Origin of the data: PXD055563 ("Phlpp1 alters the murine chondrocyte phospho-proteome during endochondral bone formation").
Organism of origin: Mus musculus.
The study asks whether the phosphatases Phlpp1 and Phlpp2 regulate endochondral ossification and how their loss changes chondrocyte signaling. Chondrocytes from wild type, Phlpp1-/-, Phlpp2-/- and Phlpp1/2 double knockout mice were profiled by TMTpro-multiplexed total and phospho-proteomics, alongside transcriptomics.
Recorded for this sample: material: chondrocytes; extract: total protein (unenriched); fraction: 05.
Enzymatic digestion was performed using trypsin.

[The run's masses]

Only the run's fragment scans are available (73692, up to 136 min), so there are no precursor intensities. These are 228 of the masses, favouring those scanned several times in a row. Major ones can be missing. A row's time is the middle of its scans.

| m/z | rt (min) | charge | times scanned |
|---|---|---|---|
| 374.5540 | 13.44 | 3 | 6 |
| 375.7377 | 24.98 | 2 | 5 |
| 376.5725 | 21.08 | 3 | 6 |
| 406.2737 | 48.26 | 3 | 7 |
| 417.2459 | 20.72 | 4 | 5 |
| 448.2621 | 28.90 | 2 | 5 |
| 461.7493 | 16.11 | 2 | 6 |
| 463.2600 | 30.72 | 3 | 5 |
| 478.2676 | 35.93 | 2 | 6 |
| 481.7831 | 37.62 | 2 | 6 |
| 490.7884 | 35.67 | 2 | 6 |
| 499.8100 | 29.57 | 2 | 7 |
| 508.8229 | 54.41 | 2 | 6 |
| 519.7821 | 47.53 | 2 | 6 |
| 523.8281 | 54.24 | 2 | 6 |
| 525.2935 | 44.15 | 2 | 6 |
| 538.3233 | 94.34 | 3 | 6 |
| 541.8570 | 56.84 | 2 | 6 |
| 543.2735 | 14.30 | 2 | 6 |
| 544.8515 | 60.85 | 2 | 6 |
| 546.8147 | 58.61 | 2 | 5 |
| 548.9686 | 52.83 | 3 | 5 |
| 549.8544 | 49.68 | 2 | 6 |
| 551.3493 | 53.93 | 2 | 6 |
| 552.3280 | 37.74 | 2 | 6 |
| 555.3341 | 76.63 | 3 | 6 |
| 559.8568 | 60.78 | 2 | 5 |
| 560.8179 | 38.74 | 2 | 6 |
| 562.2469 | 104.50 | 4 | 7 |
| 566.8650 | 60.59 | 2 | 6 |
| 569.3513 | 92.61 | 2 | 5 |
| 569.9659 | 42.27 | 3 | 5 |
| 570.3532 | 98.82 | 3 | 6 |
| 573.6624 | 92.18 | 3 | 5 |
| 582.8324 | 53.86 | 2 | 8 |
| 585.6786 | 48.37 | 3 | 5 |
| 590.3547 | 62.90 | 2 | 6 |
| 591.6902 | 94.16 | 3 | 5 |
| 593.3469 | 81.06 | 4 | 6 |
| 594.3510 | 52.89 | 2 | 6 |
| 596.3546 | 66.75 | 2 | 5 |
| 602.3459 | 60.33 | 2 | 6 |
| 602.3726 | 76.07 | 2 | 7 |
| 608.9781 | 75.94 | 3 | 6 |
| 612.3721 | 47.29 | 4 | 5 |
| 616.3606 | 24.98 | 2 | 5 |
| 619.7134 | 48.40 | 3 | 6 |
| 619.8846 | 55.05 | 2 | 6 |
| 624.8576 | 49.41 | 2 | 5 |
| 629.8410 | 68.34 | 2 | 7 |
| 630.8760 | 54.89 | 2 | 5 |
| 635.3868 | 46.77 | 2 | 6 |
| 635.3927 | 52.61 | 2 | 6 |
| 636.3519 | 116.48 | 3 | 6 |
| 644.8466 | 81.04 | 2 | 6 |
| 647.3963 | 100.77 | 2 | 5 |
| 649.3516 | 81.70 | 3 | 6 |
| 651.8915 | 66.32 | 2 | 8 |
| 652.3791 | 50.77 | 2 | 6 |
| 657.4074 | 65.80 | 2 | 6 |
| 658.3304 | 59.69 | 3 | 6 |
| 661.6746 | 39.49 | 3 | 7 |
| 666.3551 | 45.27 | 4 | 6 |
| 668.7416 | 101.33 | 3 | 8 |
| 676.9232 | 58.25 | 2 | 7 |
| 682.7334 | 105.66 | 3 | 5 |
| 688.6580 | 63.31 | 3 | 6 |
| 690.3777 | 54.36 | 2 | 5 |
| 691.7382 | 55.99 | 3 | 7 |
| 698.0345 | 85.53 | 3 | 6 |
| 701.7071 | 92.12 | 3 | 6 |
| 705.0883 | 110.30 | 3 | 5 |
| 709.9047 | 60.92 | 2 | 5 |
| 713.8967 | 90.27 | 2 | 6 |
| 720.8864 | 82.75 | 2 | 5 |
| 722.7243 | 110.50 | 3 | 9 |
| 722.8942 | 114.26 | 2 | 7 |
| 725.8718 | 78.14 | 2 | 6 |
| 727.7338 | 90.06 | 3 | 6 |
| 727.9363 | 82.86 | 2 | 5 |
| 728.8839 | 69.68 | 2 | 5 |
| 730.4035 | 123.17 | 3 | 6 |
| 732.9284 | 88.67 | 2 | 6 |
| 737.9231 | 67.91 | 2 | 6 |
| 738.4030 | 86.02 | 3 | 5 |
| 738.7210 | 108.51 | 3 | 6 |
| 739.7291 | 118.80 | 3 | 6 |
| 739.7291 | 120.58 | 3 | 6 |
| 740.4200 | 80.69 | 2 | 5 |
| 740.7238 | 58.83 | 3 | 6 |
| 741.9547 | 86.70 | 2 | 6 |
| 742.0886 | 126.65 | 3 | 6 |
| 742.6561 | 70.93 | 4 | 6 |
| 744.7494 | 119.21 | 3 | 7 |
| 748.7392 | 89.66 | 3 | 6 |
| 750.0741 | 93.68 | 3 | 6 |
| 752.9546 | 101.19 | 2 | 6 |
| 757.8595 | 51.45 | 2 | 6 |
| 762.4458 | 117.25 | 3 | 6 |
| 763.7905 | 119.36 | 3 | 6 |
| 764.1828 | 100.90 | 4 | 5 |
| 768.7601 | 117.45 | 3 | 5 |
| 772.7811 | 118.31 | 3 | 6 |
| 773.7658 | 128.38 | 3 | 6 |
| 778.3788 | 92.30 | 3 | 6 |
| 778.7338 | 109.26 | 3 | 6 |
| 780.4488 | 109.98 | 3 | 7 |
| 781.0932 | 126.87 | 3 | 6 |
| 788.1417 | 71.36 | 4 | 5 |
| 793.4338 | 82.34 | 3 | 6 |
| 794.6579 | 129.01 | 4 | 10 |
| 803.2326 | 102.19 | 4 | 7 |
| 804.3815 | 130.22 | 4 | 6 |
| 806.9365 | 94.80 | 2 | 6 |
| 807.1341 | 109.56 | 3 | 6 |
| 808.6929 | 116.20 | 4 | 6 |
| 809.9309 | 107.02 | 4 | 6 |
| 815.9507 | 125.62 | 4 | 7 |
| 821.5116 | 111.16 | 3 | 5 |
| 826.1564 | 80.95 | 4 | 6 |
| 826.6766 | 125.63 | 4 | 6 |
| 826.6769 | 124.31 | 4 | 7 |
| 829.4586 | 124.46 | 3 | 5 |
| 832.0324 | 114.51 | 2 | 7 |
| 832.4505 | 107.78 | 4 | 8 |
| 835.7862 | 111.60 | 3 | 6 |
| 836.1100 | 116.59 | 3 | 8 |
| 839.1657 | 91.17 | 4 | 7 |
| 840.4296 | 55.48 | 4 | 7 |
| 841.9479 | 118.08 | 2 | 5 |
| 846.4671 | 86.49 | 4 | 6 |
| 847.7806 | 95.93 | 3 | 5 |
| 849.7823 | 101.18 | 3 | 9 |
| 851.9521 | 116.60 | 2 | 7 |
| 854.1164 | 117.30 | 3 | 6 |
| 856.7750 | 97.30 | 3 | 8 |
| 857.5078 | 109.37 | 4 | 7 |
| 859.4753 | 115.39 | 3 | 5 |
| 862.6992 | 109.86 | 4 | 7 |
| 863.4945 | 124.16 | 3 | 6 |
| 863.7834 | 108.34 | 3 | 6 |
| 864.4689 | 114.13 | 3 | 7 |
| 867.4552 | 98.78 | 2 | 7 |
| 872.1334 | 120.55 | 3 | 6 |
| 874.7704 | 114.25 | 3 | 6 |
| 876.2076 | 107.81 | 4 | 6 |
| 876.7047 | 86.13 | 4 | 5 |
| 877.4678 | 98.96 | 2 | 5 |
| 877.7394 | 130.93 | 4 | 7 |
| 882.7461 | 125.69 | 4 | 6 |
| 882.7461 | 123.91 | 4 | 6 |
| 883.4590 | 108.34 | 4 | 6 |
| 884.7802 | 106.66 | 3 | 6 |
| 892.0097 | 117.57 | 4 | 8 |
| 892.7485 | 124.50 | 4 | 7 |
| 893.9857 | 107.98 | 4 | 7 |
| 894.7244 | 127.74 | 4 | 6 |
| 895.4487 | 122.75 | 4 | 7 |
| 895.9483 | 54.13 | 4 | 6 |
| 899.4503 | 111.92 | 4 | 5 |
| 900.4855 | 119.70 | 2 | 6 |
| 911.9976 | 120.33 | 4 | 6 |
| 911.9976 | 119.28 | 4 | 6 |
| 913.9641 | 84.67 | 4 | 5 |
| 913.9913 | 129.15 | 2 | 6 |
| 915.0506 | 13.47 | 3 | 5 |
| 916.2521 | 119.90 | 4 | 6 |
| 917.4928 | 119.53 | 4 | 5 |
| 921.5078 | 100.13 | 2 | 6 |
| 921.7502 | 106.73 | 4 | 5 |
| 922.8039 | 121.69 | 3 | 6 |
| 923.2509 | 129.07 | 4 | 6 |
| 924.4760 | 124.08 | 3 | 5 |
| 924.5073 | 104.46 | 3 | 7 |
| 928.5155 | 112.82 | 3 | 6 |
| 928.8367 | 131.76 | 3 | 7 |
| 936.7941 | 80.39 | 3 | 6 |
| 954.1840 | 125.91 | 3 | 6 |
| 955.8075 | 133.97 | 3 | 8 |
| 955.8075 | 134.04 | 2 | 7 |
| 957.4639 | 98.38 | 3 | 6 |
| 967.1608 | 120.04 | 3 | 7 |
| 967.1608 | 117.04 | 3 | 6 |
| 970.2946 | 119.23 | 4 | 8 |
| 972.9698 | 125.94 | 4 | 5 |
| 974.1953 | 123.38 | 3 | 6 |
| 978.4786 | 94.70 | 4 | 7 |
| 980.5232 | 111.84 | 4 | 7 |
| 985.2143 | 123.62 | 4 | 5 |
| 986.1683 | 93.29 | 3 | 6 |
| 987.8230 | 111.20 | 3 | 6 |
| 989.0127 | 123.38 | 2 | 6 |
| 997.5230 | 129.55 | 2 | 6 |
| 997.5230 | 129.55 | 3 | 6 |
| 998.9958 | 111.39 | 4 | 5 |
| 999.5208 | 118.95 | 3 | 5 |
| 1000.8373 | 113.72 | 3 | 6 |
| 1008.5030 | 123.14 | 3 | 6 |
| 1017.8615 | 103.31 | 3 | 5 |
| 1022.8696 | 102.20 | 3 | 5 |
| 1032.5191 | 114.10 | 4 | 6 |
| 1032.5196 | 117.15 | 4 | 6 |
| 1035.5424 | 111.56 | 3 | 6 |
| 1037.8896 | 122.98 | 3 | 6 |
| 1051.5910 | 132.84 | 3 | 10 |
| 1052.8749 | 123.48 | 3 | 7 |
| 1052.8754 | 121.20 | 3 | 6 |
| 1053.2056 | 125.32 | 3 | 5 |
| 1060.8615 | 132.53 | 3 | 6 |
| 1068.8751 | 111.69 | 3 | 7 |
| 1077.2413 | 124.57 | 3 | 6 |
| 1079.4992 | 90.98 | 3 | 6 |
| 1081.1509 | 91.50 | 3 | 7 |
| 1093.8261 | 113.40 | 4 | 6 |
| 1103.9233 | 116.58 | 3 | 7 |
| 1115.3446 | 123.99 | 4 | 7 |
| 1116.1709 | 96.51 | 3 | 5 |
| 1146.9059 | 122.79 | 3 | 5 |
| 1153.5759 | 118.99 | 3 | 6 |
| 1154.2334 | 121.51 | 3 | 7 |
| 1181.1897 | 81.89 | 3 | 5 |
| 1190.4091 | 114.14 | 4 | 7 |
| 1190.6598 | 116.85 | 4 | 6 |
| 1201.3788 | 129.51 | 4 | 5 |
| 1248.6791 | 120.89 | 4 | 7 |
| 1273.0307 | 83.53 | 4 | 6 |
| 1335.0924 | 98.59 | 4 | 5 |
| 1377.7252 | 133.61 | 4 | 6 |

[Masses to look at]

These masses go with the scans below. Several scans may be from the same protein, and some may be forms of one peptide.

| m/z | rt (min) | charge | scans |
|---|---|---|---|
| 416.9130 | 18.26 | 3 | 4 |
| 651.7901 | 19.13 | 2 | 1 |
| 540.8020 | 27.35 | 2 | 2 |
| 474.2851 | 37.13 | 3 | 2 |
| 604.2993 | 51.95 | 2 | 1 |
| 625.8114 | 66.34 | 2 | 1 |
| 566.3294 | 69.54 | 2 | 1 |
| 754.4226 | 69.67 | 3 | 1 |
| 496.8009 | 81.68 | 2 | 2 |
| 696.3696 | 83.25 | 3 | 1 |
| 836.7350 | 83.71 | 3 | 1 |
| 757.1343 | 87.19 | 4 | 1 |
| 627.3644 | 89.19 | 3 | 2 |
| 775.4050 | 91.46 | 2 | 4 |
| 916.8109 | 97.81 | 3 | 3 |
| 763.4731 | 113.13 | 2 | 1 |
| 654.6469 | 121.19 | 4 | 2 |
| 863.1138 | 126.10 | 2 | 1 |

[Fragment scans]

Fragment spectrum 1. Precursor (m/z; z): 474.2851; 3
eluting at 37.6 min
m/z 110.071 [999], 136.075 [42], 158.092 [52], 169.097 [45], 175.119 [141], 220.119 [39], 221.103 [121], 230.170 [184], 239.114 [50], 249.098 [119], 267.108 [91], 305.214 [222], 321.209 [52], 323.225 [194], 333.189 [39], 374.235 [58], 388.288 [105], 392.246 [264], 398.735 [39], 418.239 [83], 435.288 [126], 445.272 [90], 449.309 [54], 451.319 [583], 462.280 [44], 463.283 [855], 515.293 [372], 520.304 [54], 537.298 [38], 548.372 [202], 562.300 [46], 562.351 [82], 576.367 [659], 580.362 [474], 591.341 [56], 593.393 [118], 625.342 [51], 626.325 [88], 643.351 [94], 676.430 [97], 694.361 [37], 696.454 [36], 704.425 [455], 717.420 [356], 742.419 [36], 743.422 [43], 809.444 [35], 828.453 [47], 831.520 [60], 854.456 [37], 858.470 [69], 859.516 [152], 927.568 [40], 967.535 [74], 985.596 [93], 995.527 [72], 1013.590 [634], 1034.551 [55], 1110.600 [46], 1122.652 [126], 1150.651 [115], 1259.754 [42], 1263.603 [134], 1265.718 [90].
Peak identities: 451.319: y1+ +K[TMTpro]; 580.362: y2+ +E; 717.420: y3+ +H; 392.246: b1+ +[TMTpro]-S; 463.283: b2+ +A; 576.367: b3+ +L; 704.425: b4+ +Q; 562.351: y2-H2O+; 828.453: y4-NH3+; 445.272: b2-H2O+; 435.288: a2+; 548.372: a3+; 676.430: a4+; 239.114: int(HE-CO); 249.098: int(HE-H2O); 267.108: int(HE); 110.071: immonium H; 305.214: intact tag
First choice: [TMTpro]-SALQHEK[TMTpro]
Conf.: 99%

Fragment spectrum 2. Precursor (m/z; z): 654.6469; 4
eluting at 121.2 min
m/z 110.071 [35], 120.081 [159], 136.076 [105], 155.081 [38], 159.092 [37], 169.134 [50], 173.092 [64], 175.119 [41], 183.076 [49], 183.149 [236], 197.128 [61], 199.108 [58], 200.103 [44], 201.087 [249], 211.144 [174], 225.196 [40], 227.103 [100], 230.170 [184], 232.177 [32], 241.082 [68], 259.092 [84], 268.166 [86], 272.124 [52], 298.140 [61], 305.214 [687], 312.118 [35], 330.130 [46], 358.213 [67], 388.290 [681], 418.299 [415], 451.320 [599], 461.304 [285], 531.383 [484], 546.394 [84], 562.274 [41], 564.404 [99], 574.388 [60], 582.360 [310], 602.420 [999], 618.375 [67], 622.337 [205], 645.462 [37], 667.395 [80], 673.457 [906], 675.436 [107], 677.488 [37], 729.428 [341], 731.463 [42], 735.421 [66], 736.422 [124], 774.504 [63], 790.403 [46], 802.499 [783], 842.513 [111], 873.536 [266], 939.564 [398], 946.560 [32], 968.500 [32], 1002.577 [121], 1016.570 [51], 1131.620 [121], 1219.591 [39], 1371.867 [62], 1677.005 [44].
Peak identities: 451.320: y1+ +K[TMTpro]; 582.360: y2+ +M; 729.428: y3+ +F; 842.513: y4+ +L; 939.564: y5+ +P; 1371.867: y6+ +K[TMTpro]; 418.299: b1+ +[TMTpro]-L; 531.383: b2+ +L; 602.420: b3+ +A; 673.457: b4+ +A; 802.499: b5+ +E; 873.536: b6+ +A; 1002.577: b7+ +E; 1131.620: b8+ +E; 1677.005: b10+ +LK[TMTpro]; 645.462: a4+; 774.504: a5+; 173.092: int(AE-CO); 183.076: int(AE-H2O); 183.149: int(PL-CO); 201.087: int(AE); 211.144: int(PL); 241.082: int(EE-H2O); 259.092: int(EE); 272.124: int(AAE); 312.118: int(EAE-H2O); 330.130: int(EAE); 358.213: int(PLF); 546.394: int(LK[TMTpro]); 675.436: int(ELK[TMTpro]); 120.081: immonium F; 305.214: intact tag
First choice: [TMTpro]-LLAAEAEELK[TMTpro]PLFMK[TMTpro]
Conf.: 99%

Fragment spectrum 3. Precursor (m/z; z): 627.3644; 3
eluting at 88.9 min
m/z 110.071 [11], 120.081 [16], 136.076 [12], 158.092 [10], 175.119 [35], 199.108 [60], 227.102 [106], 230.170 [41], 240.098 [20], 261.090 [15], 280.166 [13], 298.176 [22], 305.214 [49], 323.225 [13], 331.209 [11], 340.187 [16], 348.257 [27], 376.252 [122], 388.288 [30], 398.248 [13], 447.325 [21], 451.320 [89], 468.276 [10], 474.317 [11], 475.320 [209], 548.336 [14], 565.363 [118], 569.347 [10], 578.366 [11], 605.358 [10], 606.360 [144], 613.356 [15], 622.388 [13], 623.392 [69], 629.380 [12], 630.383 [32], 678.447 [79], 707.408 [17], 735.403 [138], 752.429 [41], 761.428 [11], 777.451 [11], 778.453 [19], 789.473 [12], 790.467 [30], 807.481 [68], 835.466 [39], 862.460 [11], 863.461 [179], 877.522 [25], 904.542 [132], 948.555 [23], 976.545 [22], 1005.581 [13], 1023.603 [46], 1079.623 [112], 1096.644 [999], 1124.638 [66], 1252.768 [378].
Peak identities: 451.320: y1+ +K[TMTpro]; 565.363: y2+ +N; 678.447: y3+ +I; 904.542: y5+ +PE; 376.252: b1+ +[TMTpro]-A; 475.320: b2+ +V; 606.360: b3+ +M; 735.403: b4+ +E; 863.461: b5+ +Q; 976.545: b6+ +I; 548.336: y2-NH3+; 789.473: y4-H2O+; 790.467: y4-NH3+; 348.257: a1+; 447.325: a2+; 578.366: a3+; 707.408: a4+; 835.466: a5+; 948.555: a6+; 340.187: int(IPE); 305.214: intact tag
First choice: [TMTpro]-AVMEQIPEINK[TMTpro]
Conf.: 99%

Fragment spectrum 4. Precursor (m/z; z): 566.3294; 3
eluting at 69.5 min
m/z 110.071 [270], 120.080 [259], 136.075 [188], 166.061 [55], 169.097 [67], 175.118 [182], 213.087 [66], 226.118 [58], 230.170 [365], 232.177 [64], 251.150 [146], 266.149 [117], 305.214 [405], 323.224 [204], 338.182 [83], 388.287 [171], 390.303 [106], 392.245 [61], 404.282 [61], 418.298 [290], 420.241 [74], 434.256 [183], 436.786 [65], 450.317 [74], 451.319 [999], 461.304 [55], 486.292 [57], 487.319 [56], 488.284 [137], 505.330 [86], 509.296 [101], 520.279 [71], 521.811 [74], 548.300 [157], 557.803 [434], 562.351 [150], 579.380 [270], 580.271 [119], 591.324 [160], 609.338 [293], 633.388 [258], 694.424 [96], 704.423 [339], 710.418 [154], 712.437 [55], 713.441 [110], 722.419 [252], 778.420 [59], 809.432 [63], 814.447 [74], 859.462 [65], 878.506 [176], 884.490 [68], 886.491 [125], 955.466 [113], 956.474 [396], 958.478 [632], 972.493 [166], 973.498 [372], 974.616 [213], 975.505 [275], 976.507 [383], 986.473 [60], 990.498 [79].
Peak identities: 451.319: y1+ +K[TMTpro]; 809.432: y5+; 418.298: b1+ +[TMTpro]-L; 505.330: b2+ +S; 633.388: b3+ +Q; 704.423: b4+ +A; 562.351: y2-H2O+; 487.319: b2-H2O+; 390.303: a1+; 305.214: intact tag
First choice: [TMTpro]-LSQAIAGGDEK[TMTpro]
Conf.: 99%

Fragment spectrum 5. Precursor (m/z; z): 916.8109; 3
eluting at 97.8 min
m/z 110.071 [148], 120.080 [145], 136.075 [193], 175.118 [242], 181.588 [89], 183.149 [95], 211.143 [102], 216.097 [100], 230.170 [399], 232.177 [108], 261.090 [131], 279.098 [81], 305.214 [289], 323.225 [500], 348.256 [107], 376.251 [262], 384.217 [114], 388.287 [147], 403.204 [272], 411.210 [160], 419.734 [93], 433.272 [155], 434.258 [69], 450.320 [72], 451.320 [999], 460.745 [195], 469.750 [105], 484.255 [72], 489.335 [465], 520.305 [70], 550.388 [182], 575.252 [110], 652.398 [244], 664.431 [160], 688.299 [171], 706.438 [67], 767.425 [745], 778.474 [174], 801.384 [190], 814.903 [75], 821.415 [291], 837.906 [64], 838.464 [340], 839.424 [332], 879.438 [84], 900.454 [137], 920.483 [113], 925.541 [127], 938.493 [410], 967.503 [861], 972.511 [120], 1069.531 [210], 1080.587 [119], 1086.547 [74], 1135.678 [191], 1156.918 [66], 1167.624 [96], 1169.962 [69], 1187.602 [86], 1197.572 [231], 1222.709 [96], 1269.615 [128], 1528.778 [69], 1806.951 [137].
Peak identities: 451.320: y1+ +K[TMTpro]; 550.388: y2+ +V; 664.431: y3+ +N; 778.474: y4+ +N; 925.541: y5+ +F; 1135.678: y7+ +PL; 1222.709: y8+ +S; 433.272: b1+ +[TMTpro]-Q; 520.305: b2+ +S; 839.424: b5+ +SMT; 938.493: b6+ +V; 1069.531: b7+ +M; 1269.615: b9+ +EA; 821.415: b5-H2O+; 920.483: b6-H2O+; 120.080: immonium F; 305.214: intact tag
First choice: [TMTpro]-QSSMTVMEAQESPLFNNVK[TMTpro]
Conf.: 99%

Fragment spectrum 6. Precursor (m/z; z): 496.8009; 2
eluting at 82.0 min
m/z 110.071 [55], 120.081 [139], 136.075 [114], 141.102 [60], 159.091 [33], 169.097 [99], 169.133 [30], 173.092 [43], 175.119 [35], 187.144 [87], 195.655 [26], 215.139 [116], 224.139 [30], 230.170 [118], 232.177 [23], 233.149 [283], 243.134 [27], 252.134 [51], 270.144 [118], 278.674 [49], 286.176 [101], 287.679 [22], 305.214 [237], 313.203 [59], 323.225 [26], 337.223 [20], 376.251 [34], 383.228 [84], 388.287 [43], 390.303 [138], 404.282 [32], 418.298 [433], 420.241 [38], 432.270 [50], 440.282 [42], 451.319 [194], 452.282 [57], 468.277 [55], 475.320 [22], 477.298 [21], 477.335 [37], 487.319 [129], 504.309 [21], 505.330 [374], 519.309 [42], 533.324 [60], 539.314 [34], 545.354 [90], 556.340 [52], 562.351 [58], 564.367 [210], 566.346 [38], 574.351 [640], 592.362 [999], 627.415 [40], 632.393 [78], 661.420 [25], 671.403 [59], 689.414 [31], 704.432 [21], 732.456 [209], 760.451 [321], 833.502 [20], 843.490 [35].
Peak identities: 376.251: b1+ +[TMTpro]-A; 475.320: b2+ +V; 562.351: b3+ +S; 843.490: b6-H2O+; 305.214: intact tag
First choice: [TMTpro]-AVSDLAL
Conf.: 30%
Not ruled out: [TMTpro]-DLVGAGR with an M+1 precursor (25%)
More than one peptide fits the precursor and some of the fragments.

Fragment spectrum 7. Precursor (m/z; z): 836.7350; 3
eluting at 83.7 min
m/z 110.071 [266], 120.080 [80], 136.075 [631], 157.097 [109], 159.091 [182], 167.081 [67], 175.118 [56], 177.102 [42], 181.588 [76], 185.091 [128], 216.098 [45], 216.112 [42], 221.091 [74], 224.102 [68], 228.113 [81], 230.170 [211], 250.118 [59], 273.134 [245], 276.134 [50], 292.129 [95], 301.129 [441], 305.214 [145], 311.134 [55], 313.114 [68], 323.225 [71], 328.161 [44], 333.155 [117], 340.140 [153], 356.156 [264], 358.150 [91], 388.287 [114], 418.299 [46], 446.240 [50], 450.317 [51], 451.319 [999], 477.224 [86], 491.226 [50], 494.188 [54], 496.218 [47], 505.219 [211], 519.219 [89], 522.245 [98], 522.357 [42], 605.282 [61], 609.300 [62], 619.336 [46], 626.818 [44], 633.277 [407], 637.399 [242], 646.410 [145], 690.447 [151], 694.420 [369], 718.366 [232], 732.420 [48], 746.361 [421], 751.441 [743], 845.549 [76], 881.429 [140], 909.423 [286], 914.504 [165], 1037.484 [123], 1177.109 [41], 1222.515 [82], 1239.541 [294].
Peak identities: 451.319: y1+ +K[TMTpro]; 637.399: y2+ +W; 694.420: y3+ +G; 751.441: y4+ +G; 914.504: y5+ +Y; 301.129: b2+ +HY; 358.150: b3+ +G; 505.219: b4+ +F; 633.277: b5+ +Q; 746.361: b6+ +L; 909.423: b7+ +Y; 1037.484: b8+ +Q; 1239.541: b10+ +SD; 626.818: y9-NH3++; 340.140: b3-H2O+; 1222.515: b10-NH3+; 273.134: a2+; 477.224: a4+; 605.282: a5+; 718.366: a6+; 881.429: a7+; 157.097: int(PS-CO); 167.081: int(PS-H2O); 185.091: int(PS); 216.098: int(QS); 221.091: int(YG); 276.134: int(FQ); 292.129: int(YQ); 333.155: int(GFQ); 356.156: int(PSGN); 446.240: int(GFQL); 494.188: int(YQSD); 496.218: int(YGFQ); 519.219: int(PSGNY); 110.071: immonium H; 120.080: immonium F; 136.075: immonium Y; 159.091: immonium W; 305.214: intact tag
First choice: HYGFQLYQSDPSGNYGGWK[TMTpro]
Conf.: 99%

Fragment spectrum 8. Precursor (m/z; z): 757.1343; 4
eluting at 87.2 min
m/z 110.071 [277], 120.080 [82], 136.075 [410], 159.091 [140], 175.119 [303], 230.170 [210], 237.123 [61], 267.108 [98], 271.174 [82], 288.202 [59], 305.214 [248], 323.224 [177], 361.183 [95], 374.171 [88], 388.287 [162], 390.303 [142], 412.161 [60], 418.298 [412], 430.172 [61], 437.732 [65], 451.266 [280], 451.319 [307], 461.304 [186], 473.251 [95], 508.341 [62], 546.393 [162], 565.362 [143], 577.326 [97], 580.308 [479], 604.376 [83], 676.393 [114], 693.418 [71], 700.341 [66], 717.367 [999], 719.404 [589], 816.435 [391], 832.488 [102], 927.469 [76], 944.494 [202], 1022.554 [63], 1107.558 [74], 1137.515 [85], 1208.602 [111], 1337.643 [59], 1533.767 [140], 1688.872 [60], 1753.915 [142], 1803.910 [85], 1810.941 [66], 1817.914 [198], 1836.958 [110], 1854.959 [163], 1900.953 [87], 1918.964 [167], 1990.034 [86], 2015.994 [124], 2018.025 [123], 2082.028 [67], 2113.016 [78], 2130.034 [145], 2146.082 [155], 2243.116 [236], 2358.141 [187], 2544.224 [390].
Peak identities: 175.119: y1+ +R; 288.202: y2+ +L; 451.266: y3+ +Y; 580.308: y4+ +E; 717.367: y5+ +H; 816.435: y6+ +V; 944.494: y7+ +Q; 1107.558: y8+ +Y; 1208.602: y9+ +T; 1337.643: y10+ +E; 1533.767: y12+ +PV; 1803.910: y14+ +NR; 418.298: b1+ +[TMTpro]-I; 604.376: b2+ +W; 719.404: b3+ +D; 832.488: b4+ +L; 1688.872: b11+; 1817.914: b12+ +E; 1918.964: b13+ +T; 2082.028: b14+ +Y; 271.174: y2-NH3+; 700.341: y5-NH3+; 927.469: y7-NH3+; 2015.994: y16-CH4SO+; 2130.034: y17-CH4SO+; 2243.116: y18-CH4SO+; 2358.141: y19-CH4SO+; 2544.224: y20-CH4SO+; 1753.915: b12-CH4SO+; 1854.959: b13-CH4SO+; 1900.953: b13-H2O+; 2018.025: b14-CH4SO+; 2146.082: b15-CH4SO+; 390.303: a1+; 267.108: int(HE); 412.161: int(HEY-H2O); 430.172: int(HEY); 110.071: immonium H; 136.075: immonium Y; 159.091: immonium W; 305.214: intact tag
First choice: [TMTpro]-IWDLNM[Oxidation]ENRPVETYQVHEYLR
Conf.: 99%

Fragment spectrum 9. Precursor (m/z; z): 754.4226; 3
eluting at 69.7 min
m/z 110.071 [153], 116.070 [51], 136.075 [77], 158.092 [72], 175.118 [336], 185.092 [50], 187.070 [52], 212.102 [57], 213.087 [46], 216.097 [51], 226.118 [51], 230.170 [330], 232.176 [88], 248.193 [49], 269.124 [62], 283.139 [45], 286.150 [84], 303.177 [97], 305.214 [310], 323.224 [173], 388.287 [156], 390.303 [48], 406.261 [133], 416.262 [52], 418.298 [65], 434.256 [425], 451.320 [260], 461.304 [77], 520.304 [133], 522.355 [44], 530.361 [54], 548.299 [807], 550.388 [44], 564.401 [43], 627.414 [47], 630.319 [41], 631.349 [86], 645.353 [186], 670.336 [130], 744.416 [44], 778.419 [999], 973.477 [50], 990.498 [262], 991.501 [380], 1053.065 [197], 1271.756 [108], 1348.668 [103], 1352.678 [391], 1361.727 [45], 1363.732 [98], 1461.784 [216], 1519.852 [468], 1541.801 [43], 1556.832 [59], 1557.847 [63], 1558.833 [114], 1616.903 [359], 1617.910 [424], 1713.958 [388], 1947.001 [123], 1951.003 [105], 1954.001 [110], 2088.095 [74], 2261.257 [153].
Peak identities: 175.118: y1+ +R; 303.177: y2+ +Q; 416.262: y3+ +L; 631.349: y5+ +SQ; 778.419: y6+ +F; 990.498: y8+ +PD; 1519.852: y10+ +PK[TMTpro]; 1616.903: y11+ +P; 1713.958: y12+ +P; 434.256: b1+ +[TMTpro]-E; 548.299: b2+ +N; 645.353: b3+ +P; 1271.756: b6+ +PPK[TMTpro]; 158.092: y1-NH3+; 286.150: y2-NH3+; 973.477: y8-NH3+; 406.261: a1+; 520.304: a2+; 2261.257: parent+; 185.092: int(PD-CO); 212.102: int(NP); 213.087: int(PD); 216.097: int(SQ); 530.361: int(PK[TMTpro]); 627.414: int(PPK[TMTpro]); 305.214: intact tag; 1617.910: y11+ M+1
First choice: [TMTpro]-ENPPPK[TMTpro]PDFSQLQR
Conf.: 99%

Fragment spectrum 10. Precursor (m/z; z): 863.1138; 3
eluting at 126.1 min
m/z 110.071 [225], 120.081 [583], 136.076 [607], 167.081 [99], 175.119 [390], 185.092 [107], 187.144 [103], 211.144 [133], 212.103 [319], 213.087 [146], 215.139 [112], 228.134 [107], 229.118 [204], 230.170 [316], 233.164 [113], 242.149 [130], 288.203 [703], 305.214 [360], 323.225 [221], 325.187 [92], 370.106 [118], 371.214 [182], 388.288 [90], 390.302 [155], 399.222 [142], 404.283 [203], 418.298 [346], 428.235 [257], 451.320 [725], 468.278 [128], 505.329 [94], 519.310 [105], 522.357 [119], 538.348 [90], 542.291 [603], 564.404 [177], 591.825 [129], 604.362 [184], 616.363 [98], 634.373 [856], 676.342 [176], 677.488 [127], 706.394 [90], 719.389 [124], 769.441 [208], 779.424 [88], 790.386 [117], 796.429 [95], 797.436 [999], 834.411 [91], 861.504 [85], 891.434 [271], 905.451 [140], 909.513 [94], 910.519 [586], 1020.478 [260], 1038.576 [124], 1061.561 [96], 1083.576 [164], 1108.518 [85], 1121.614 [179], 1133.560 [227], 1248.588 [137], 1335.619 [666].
Peak identities: 175.119: y1+ +R; 288.203: y2+ +L; 676.342: y5+ +C[Carbamidomethyl]LD; 790.386: y6+ +N; 891.434: y7+ +T; 1020.478: y8+ +E; 1133.560: y9+ +L; 1248.588: y10+ +D; 1335.619: y11+ +S; 418.298: b1+ +[TMTpro]-I; 505.329: b2+ +S; 634.373: b3+ +E; 797.436: b4+ +Y; 910.519: b5+ +L; 1038.576: b6+ +Q; 616.363: b3-H2O+; 779.424: b4-H2O+; 1121.614: b7-H2O+; 390.302: a1+; 769.441: a4+; 187.144: int(TI-CO); 215.139: int(TI); 229.118: int(DL); 242.149: int(LQ); 136.076: immonium Y; 305.214: intact tag
First choice: [TMTpro]-ISEYLQTISDLETNC[Carbamidomethyl]LDLR
Conf.: 99%

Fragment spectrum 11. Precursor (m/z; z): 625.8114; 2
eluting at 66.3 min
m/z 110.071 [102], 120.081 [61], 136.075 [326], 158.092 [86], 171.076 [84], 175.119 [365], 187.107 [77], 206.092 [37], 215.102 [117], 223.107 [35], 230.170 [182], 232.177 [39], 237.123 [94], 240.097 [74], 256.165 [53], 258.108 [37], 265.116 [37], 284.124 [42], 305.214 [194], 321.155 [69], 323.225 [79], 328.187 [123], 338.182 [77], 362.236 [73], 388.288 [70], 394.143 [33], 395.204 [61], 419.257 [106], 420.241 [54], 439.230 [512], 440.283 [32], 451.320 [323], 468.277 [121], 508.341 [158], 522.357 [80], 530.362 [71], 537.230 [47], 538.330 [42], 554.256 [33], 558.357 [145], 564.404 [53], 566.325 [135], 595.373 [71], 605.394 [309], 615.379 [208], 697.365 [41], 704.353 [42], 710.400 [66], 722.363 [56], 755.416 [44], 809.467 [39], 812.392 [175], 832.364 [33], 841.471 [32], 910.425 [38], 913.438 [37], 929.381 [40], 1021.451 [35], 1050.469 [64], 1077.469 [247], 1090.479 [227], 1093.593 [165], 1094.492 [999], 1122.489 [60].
Peak identities: 175.119: y1+ +R; 338.182: y2+ +Y; 439.230: y3+ +T; 554.256: y4+ +D; 832.364: y6+ +FM; 419.257: b1+ +[TMTpro]-N; 566.325: b2+ +F; 697.365: b3+ +M; 812.392: b4+ +D; 913.438: b5+ +T; 158.092: y1-NH3+; 321.155: y2-NH3+; 537.230: y4-NH3+; 538.330: a2+; 394.143: int(FMD); 120.081: immonium F; 136.075: immonium Y; 305.214: intact tag
First choice: [TMTpro]-NFMDTYR
Conf.: 99%

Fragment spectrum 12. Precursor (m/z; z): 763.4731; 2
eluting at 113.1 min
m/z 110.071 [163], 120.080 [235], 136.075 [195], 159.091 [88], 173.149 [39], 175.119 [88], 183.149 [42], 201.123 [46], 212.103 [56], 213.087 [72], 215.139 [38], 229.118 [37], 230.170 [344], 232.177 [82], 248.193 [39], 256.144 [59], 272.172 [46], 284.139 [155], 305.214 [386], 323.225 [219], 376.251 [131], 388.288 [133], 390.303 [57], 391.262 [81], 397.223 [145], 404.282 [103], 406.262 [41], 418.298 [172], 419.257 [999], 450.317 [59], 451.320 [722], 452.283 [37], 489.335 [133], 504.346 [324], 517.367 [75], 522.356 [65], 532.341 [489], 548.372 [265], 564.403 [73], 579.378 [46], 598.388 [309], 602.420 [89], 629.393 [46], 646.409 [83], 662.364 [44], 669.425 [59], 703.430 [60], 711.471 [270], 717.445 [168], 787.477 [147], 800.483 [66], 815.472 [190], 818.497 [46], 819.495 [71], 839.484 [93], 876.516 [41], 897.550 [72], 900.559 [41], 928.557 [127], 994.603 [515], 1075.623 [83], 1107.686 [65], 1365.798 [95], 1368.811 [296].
Peak identities: 451.320: y1+ +K[TMTpro]; 598.388: y2+ +F; 711.471: y3+ +L; 897.550: y4+ +W; 994.603: y5+ +P; 1107.686: y6+ +L; 419.257: b1+ +[TMTpro]-N; 532.341: b2+ +L; 629.393: b3+ +P; 815.472: b4+ +W; 928.557: b5+ +L; 1075.623: b6+ +F; 391.262: a1+; 504.346: a2+; 787.477: a4+; 900.559: a5+; 256.144: int(PW-CO); 284.139: int(PW); 397.223: int(LPW); 120.080: immonium F; 159.091: immonium W; 305.214: intact tag
First choice: [TMTpro]-NLPWLFK[TMTpro]
Conf.: 99%

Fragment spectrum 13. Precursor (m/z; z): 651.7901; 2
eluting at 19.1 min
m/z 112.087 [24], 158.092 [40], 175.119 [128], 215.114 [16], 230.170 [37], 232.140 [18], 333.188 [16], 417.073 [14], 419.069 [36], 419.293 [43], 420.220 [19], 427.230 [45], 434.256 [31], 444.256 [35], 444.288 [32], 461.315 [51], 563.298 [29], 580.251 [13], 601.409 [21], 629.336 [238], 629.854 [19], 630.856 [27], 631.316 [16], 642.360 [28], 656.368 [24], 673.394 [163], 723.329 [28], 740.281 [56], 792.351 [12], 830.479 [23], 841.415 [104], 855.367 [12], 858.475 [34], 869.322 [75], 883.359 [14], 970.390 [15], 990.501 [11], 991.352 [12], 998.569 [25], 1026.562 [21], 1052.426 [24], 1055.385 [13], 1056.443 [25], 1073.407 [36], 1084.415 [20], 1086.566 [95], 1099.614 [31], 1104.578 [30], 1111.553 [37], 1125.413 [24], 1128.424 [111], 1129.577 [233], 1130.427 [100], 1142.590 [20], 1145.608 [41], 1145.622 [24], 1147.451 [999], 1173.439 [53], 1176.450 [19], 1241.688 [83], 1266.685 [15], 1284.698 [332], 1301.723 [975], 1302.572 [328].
Peak identities: 175.119: y1+ +R; 232.140: y2+ +G; 333.188: y3+ +T; 420.220: y4+ +S; 580.251: y5+ +C[Carbamidomethyl]; 740.281: y6+ +C[Carbamidomethyl]; 869.322: y7+ +E; 434.256: b1+ +[TMTpro]-E; 563.298: b2+ +E; 723.329: b3+ +C[Carbamidomethyl]; 883.359: b4+ +C[Carbamidomethyl]; 970.390: b5+ +S; 158.092: y1-NH3+; 215.114: y2-NH3+; 855.367: a4+; 1302.572: parent+; 112.087: immonium R-NH3
First choice: [TMTpro]-EEC[Carbamidomethyl]C[Carbamidomethyl]STGR
Conf.: 90%

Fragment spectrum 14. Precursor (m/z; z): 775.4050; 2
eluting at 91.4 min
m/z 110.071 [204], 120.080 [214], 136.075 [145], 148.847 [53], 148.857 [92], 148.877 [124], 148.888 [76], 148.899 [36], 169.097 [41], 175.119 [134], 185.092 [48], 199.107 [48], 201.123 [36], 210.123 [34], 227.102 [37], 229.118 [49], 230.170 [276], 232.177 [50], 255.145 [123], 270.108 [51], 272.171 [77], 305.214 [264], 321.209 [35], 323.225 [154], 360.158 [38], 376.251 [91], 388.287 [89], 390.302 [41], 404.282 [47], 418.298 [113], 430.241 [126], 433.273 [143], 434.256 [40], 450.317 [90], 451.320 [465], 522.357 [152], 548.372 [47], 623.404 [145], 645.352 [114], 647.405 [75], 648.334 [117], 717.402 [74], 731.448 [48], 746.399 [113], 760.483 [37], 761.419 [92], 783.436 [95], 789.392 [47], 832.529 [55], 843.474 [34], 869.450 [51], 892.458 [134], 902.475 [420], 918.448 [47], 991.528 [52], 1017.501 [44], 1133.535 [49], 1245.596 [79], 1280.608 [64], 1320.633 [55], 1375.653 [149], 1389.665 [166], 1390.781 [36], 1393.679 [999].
Peak identities: 175.119: y1+ +R; 272.171: y2+ +P; 430.241: y4+ +AS; 789.392: y7+ +MVE; 902.475: y8+ +L; 1017.501: y9+ +D; 648.334: b3+ +[TMTpro]-PMD; 761.419: b4+ +L; 892.458: b5+ +M; 991.528: b6+ +V; 255.145: y2-NH3+; 305.214: intact tag
First choice: [TMTpro]-PMDLMVEASPR
Conf.: 99%

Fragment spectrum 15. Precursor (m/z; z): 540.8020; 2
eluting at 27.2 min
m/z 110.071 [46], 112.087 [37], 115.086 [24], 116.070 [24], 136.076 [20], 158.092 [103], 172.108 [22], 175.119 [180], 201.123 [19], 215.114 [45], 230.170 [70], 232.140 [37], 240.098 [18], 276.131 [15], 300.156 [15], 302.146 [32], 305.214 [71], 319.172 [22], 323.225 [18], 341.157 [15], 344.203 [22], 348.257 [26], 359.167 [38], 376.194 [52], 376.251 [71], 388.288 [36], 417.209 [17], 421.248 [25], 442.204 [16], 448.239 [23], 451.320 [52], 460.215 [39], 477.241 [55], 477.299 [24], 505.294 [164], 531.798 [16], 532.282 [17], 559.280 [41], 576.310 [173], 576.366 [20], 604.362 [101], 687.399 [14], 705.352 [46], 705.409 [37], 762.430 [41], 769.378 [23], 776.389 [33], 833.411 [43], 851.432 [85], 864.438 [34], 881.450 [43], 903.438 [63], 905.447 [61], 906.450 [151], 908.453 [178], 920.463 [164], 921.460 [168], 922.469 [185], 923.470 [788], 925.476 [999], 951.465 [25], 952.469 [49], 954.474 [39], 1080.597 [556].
Peak identities: 175.119: y1+ +R; 232.140: y2+ +G; 319.172: y3+ +S; 376.194: y4+ +G; 477.241: y5+ +T; 576.310: y6+ +V; 705.352: y7+ +E; 376.251: b1+ +[TMTpro]-A; 505.294: b2+ +E; 604.362: b3+ +V; 705.409: b4+ +T; 762.430: b5+ +G; 158.092: y1-NH3+; 215.114: y2-NH3+; 302.146: y3-NH3+; 359.167: y4-NH3+; 460.215: y5-NH3+; 559.280: y6-NH3+; 687.399: b4-H2O+; 348.257: a1+; 477.299: a2+; 576.366: a3+; 531.798: parent-H2O++; 1080.597: parent+; 112.087: immonium R-NH3; 305.214: intact tag
First choice: [TMTpro]-AEVTGSGR
Conf.: 99%

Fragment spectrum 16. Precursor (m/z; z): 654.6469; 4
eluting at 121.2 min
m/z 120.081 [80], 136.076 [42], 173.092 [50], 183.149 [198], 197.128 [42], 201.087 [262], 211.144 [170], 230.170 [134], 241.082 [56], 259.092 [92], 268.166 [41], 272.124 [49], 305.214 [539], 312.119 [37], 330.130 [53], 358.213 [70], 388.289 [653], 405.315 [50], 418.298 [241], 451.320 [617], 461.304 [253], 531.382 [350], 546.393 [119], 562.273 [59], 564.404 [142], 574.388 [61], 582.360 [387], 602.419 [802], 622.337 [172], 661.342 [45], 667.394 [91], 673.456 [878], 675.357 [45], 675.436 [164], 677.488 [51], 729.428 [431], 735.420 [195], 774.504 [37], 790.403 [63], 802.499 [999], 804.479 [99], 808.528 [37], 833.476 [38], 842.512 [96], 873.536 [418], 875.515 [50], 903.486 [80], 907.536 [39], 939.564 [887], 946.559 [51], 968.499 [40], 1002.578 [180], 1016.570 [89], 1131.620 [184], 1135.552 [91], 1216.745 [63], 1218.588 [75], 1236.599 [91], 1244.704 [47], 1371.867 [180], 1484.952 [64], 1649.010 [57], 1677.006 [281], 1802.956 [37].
The same precursor as scan 2 and at about the same time. Shared peaks include scan 2's b8+, b10+, y1+, y2+, y3+, y4+, y5+ and y6+.
Peak identities: 451.320: y1+ +K[TMTpro]; 582.360: y2+ +M; 729.428: y3+ +F; 842.512: y4+ +L; 939.564: y5+ +P; 1371.867: y6+ +K[TMTpro]; 1484.952: y7+ +L; 907.536: y10++ +AEE; 418.298: b1+ +[TMTpro]-L; 531.382: b2+ +L; 602.419: b3+ +A; 673.456: b4+ +A; 802.499: b5+ +E; 873.536: b6+ +A; 1002.578: b7+ +E; 1131.620: b8+ +E; 1244.704: b9+ +L; 1677.006: b10+ +K[TMTpro]; 774.504: a5+; 1649.010: a10+; 173.092: int(AE-CO); 183.149: int(PL-CO); 201.087: int(AE); 211.144: int(PL); 241.082: int(EE-H2O); 259.092: int(EE); 272.124: int(AAE); 312.119: int(EAE-H2O); 330.130: int(EAE); 358.213: int(PLF); 546.393: int(LK[TMTpro]); 675.436: int(ELK[TMTpro]); 804.479: int(EELK[TMTpro]); 120.081: immonium F; 305.214: intact tag
First choice: [TMTpro]-LLAAEAEELK[TMTpro]PLFMK[TMTpro]
Conf.: 99%
Another precursor seems to contribute: [TMTpro]-TTDIPIIIQVWNSR, charge 3, m/z 654.04; its peaks: 562.273: y4+; 622.337: b3+; 661.342: y5+; 735.420: b4+

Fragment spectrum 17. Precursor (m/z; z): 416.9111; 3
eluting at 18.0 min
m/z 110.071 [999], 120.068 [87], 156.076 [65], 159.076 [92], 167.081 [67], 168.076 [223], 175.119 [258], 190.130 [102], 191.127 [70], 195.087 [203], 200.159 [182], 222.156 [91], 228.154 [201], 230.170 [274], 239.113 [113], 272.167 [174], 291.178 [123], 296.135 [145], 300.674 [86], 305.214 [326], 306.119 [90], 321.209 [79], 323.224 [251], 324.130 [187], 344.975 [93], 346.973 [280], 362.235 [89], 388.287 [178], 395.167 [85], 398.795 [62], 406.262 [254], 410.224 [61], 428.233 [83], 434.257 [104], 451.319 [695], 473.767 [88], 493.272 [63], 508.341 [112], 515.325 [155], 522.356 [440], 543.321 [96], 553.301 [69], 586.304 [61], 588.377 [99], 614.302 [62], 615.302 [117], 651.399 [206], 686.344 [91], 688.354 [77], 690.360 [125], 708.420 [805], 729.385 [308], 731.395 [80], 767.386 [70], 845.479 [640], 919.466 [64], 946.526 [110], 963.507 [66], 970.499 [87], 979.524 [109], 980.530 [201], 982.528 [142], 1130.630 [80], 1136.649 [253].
Peak identities: 175.119: y1+ +R; 272.167: y2+ +P; 543.321: y5+ +LSA; 300.674: y6++ +G; 362.235: b1+ +[TMTpro]-G; 493.272: b2+ +M; 305.214: intact tag
First choice: [TMTpro]-GMRGLSAPR
Conf.: 70%

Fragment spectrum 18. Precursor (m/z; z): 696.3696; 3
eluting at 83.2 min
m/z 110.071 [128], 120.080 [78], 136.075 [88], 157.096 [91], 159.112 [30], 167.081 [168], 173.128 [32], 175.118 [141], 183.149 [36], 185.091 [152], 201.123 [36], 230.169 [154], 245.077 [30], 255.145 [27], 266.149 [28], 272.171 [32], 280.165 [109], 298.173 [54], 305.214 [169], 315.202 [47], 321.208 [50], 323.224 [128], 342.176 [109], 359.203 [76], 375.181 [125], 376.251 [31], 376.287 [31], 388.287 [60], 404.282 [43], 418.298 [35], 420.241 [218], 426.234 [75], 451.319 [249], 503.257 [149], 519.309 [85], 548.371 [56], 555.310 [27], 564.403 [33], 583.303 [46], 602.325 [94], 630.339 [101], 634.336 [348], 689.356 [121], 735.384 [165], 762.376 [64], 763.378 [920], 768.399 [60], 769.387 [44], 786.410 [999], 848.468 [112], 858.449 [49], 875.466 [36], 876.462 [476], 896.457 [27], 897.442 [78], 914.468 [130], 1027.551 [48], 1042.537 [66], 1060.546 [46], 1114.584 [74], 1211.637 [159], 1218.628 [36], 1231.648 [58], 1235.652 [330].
Peak identities: 175.118: y1+ +R; 359.203: y3+ +PS; 503.257: y5+ +GS; 602.325: y6+ +V; 689.356: y7+ +S; 786.410: y8+ +P; 914.468: y9+ +Q; 1027.551: y10+ +L; 1114.584: y11+ +S; 1211.637: y12+ +P; 420.241: b1+ +[TMTpro]-D; 519.309: b2+ +V; 634.336: b3+ +D; 763.378: b4+ +E; 876.462: b5+ +L; 1060.546: b7+ +PS; 342.176: y3-NH3+; 768.399: y8-H2O+; 769.387: y8-NH3+; 896.457: y9-H2O+; 897.442: y9-NH3+; 858.449: b5-H2O+; 1042.537: b7-H2O+; 735.384: a4+; 848.468: a5+; 157.096: int(VG); 167.081: int(PS-H2O); 173.128: int(SL-CO); 185.091: int(PS); 201.123: int(SL); 245.077: int(DE); 280.165: int(LPS-H2O); 298.173: int(LPS); 426.234: int(PSLQ); 305.214: intact tag
First choice: [TMTpro]-DVDELPSLQPSVGSPSR
Conf.: 98%

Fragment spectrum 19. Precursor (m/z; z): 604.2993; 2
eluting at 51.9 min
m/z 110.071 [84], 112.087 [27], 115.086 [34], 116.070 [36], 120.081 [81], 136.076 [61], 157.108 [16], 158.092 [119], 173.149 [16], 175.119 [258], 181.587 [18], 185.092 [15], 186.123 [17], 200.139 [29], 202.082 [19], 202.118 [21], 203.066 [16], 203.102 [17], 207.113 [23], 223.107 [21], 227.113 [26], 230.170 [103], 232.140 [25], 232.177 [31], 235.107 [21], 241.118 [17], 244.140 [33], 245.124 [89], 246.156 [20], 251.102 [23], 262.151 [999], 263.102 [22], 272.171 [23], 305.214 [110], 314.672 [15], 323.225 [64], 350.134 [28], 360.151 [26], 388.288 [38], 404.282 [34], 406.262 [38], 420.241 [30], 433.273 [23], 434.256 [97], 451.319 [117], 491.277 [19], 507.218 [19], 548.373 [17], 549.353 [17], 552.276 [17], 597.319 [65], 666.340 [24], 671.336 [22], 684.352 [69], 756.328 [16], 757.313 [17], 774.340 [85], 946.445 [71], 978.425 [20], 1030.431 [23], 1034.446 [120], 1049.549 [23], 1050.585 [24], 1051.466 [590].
Peak identities: 175.119: y1+ +R; 262.151: y2+ +S; 774.340: y6+; 434.256: b1+ +[TMTpro]-E; 597.319: b2+ +Y; 684.352: b3+ +S; 946.445: b5+ +FD; 157.108: y1-H2O+; 158.092: y1-NH3+; 244.140: y2-H2O+; 245.124: y2-NH3+; 360.151: y3-NH3+; 507.218: y4-NH3+; 756.328: y6-H2O+; 757.313: y6-NH3+; 666.340: b3-H2O+; 406.262: a1+; 203.066: int(DS); 207.113: int(SF-CO); 223.107: int(YS-CO); 235.107: int(SF); 251.102: int(YS); 263.102: int(FD); 350.134: int(SFD); 112.087: immonium R-NH3; 120.081: immonium F; 136.076: immonium Y; 305.214: intact tag
First choice: [TMTpro]-EYSFDSR
Conf.: 99%

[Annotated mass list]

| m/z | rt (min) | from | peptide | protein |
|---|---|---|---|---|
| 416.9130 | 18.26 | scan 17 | [TMTpro]-GMRGLSAPR (uncertain) | Gcdh, if the peptide is right |
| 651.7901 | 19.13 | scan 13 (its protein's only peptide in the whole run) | [TMTpro]-EEC[Carbamidomethyl]C[Carbamidomethyl]STGR | Fst (rests on one peptide) |
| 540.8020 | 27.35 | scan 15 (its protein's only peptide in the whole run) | [TMTpro]-AEVTGSGR | Ppp1r3g (rests on one peptide) |
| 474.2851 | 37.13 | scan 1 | [TMTpro]-SALQHEK[TMTpro] | Cluh |
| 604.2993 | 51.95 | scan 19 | [TMTpro]-EYSFDSR | Cluh |
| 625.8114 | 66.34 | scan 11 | [TMTpro]-NFMDTYR | Soat1 |
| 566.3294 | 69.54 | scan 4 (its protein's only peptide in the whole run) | [TMTpro]-LSQAIAGGDEK[TMTpro] | Sharpin (rests on one peptide) |
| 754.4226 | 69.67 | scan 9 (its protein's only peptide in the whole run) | [TMTpro]-ENPPPK[TMTpro]PDFSQLQR | Asf1b (rests on one peptide) |
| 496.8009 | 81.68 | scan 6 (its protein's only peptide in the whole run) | [TMTpro]-AVSDLAL (only a guess) | Snx4, if the peptide is right (rests on one peptide) |
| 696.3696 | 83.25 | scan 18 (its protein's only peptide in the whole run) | [TMTpro]-DVDELPSLQPSVGSPSR | Strn (rests on one peptide) |
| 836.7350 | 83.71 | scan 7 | HYGFQLYQSDPSGNYGGWK[TMTpro] | Psma4 |
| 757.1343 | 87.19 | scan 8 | [TMTpro]-IWDLNM[Oxidation]ENRPVETYQVHEYLR | Ppp2r2a |
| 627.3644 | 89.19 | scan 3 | [TMTpro]-AVMEQIPEINK[TMTpro] | Xpo5 |
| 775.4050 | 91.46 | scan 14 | [TMTpro]-PMDLMVEASPR | Ppp2r2a (or a close relative) |
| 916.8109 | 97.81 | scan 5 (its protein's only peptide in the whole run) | [TMTpro]-QSSMTVMEAQESPLFNNVK[TMTpro] | Vps25 (rests on one peptide) |
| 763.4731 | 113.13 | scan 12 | [TMTpro]-NLPWLFK[TMTpro] | Xpo5 |
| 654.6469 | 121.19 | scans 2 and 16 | [TMTpro]-LLAAEAEELK[TMTpro]PLFMK[TMTpro] | Soat1 |
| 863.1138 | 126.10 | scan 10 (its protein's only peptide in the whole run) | [TMTpro]-ISEYLQTISDLETNC[Carbamidomethyl]LDLR | Atg16l1 (rests on one peptide) |

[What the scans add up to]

- Scans 1 and 19: 2 peptides of Clustered mitochondria protein homolog (Cluh, Q5SW19). These scans cover residues 947-953 and 1166-1172 of its 1315 residues.
- Scans 2, 11 and 16: 2 peptides of Sterol O-acyltransferase 1 (Soat1, Q61263). These scans cover residues 22-28 and 43-57 of its 540 residues.
- Scans 3 and 12: 2 peptides of Exportin-5 (Xpo5, Q924C1). These scans cover residues 1113-1123 and 1174-1180 of its 1204 residues.
- Scans 8 and 14: 2 peptides of Serine/threonine-protein phosphatase 2A 55 kDa regulatory subunit B alpha isoform (Ppp2r2a, Q6P1F6). These scans cover residues 159-169 and 310-330 of its 447 residues. 1 of the peptides could also come from a close relative.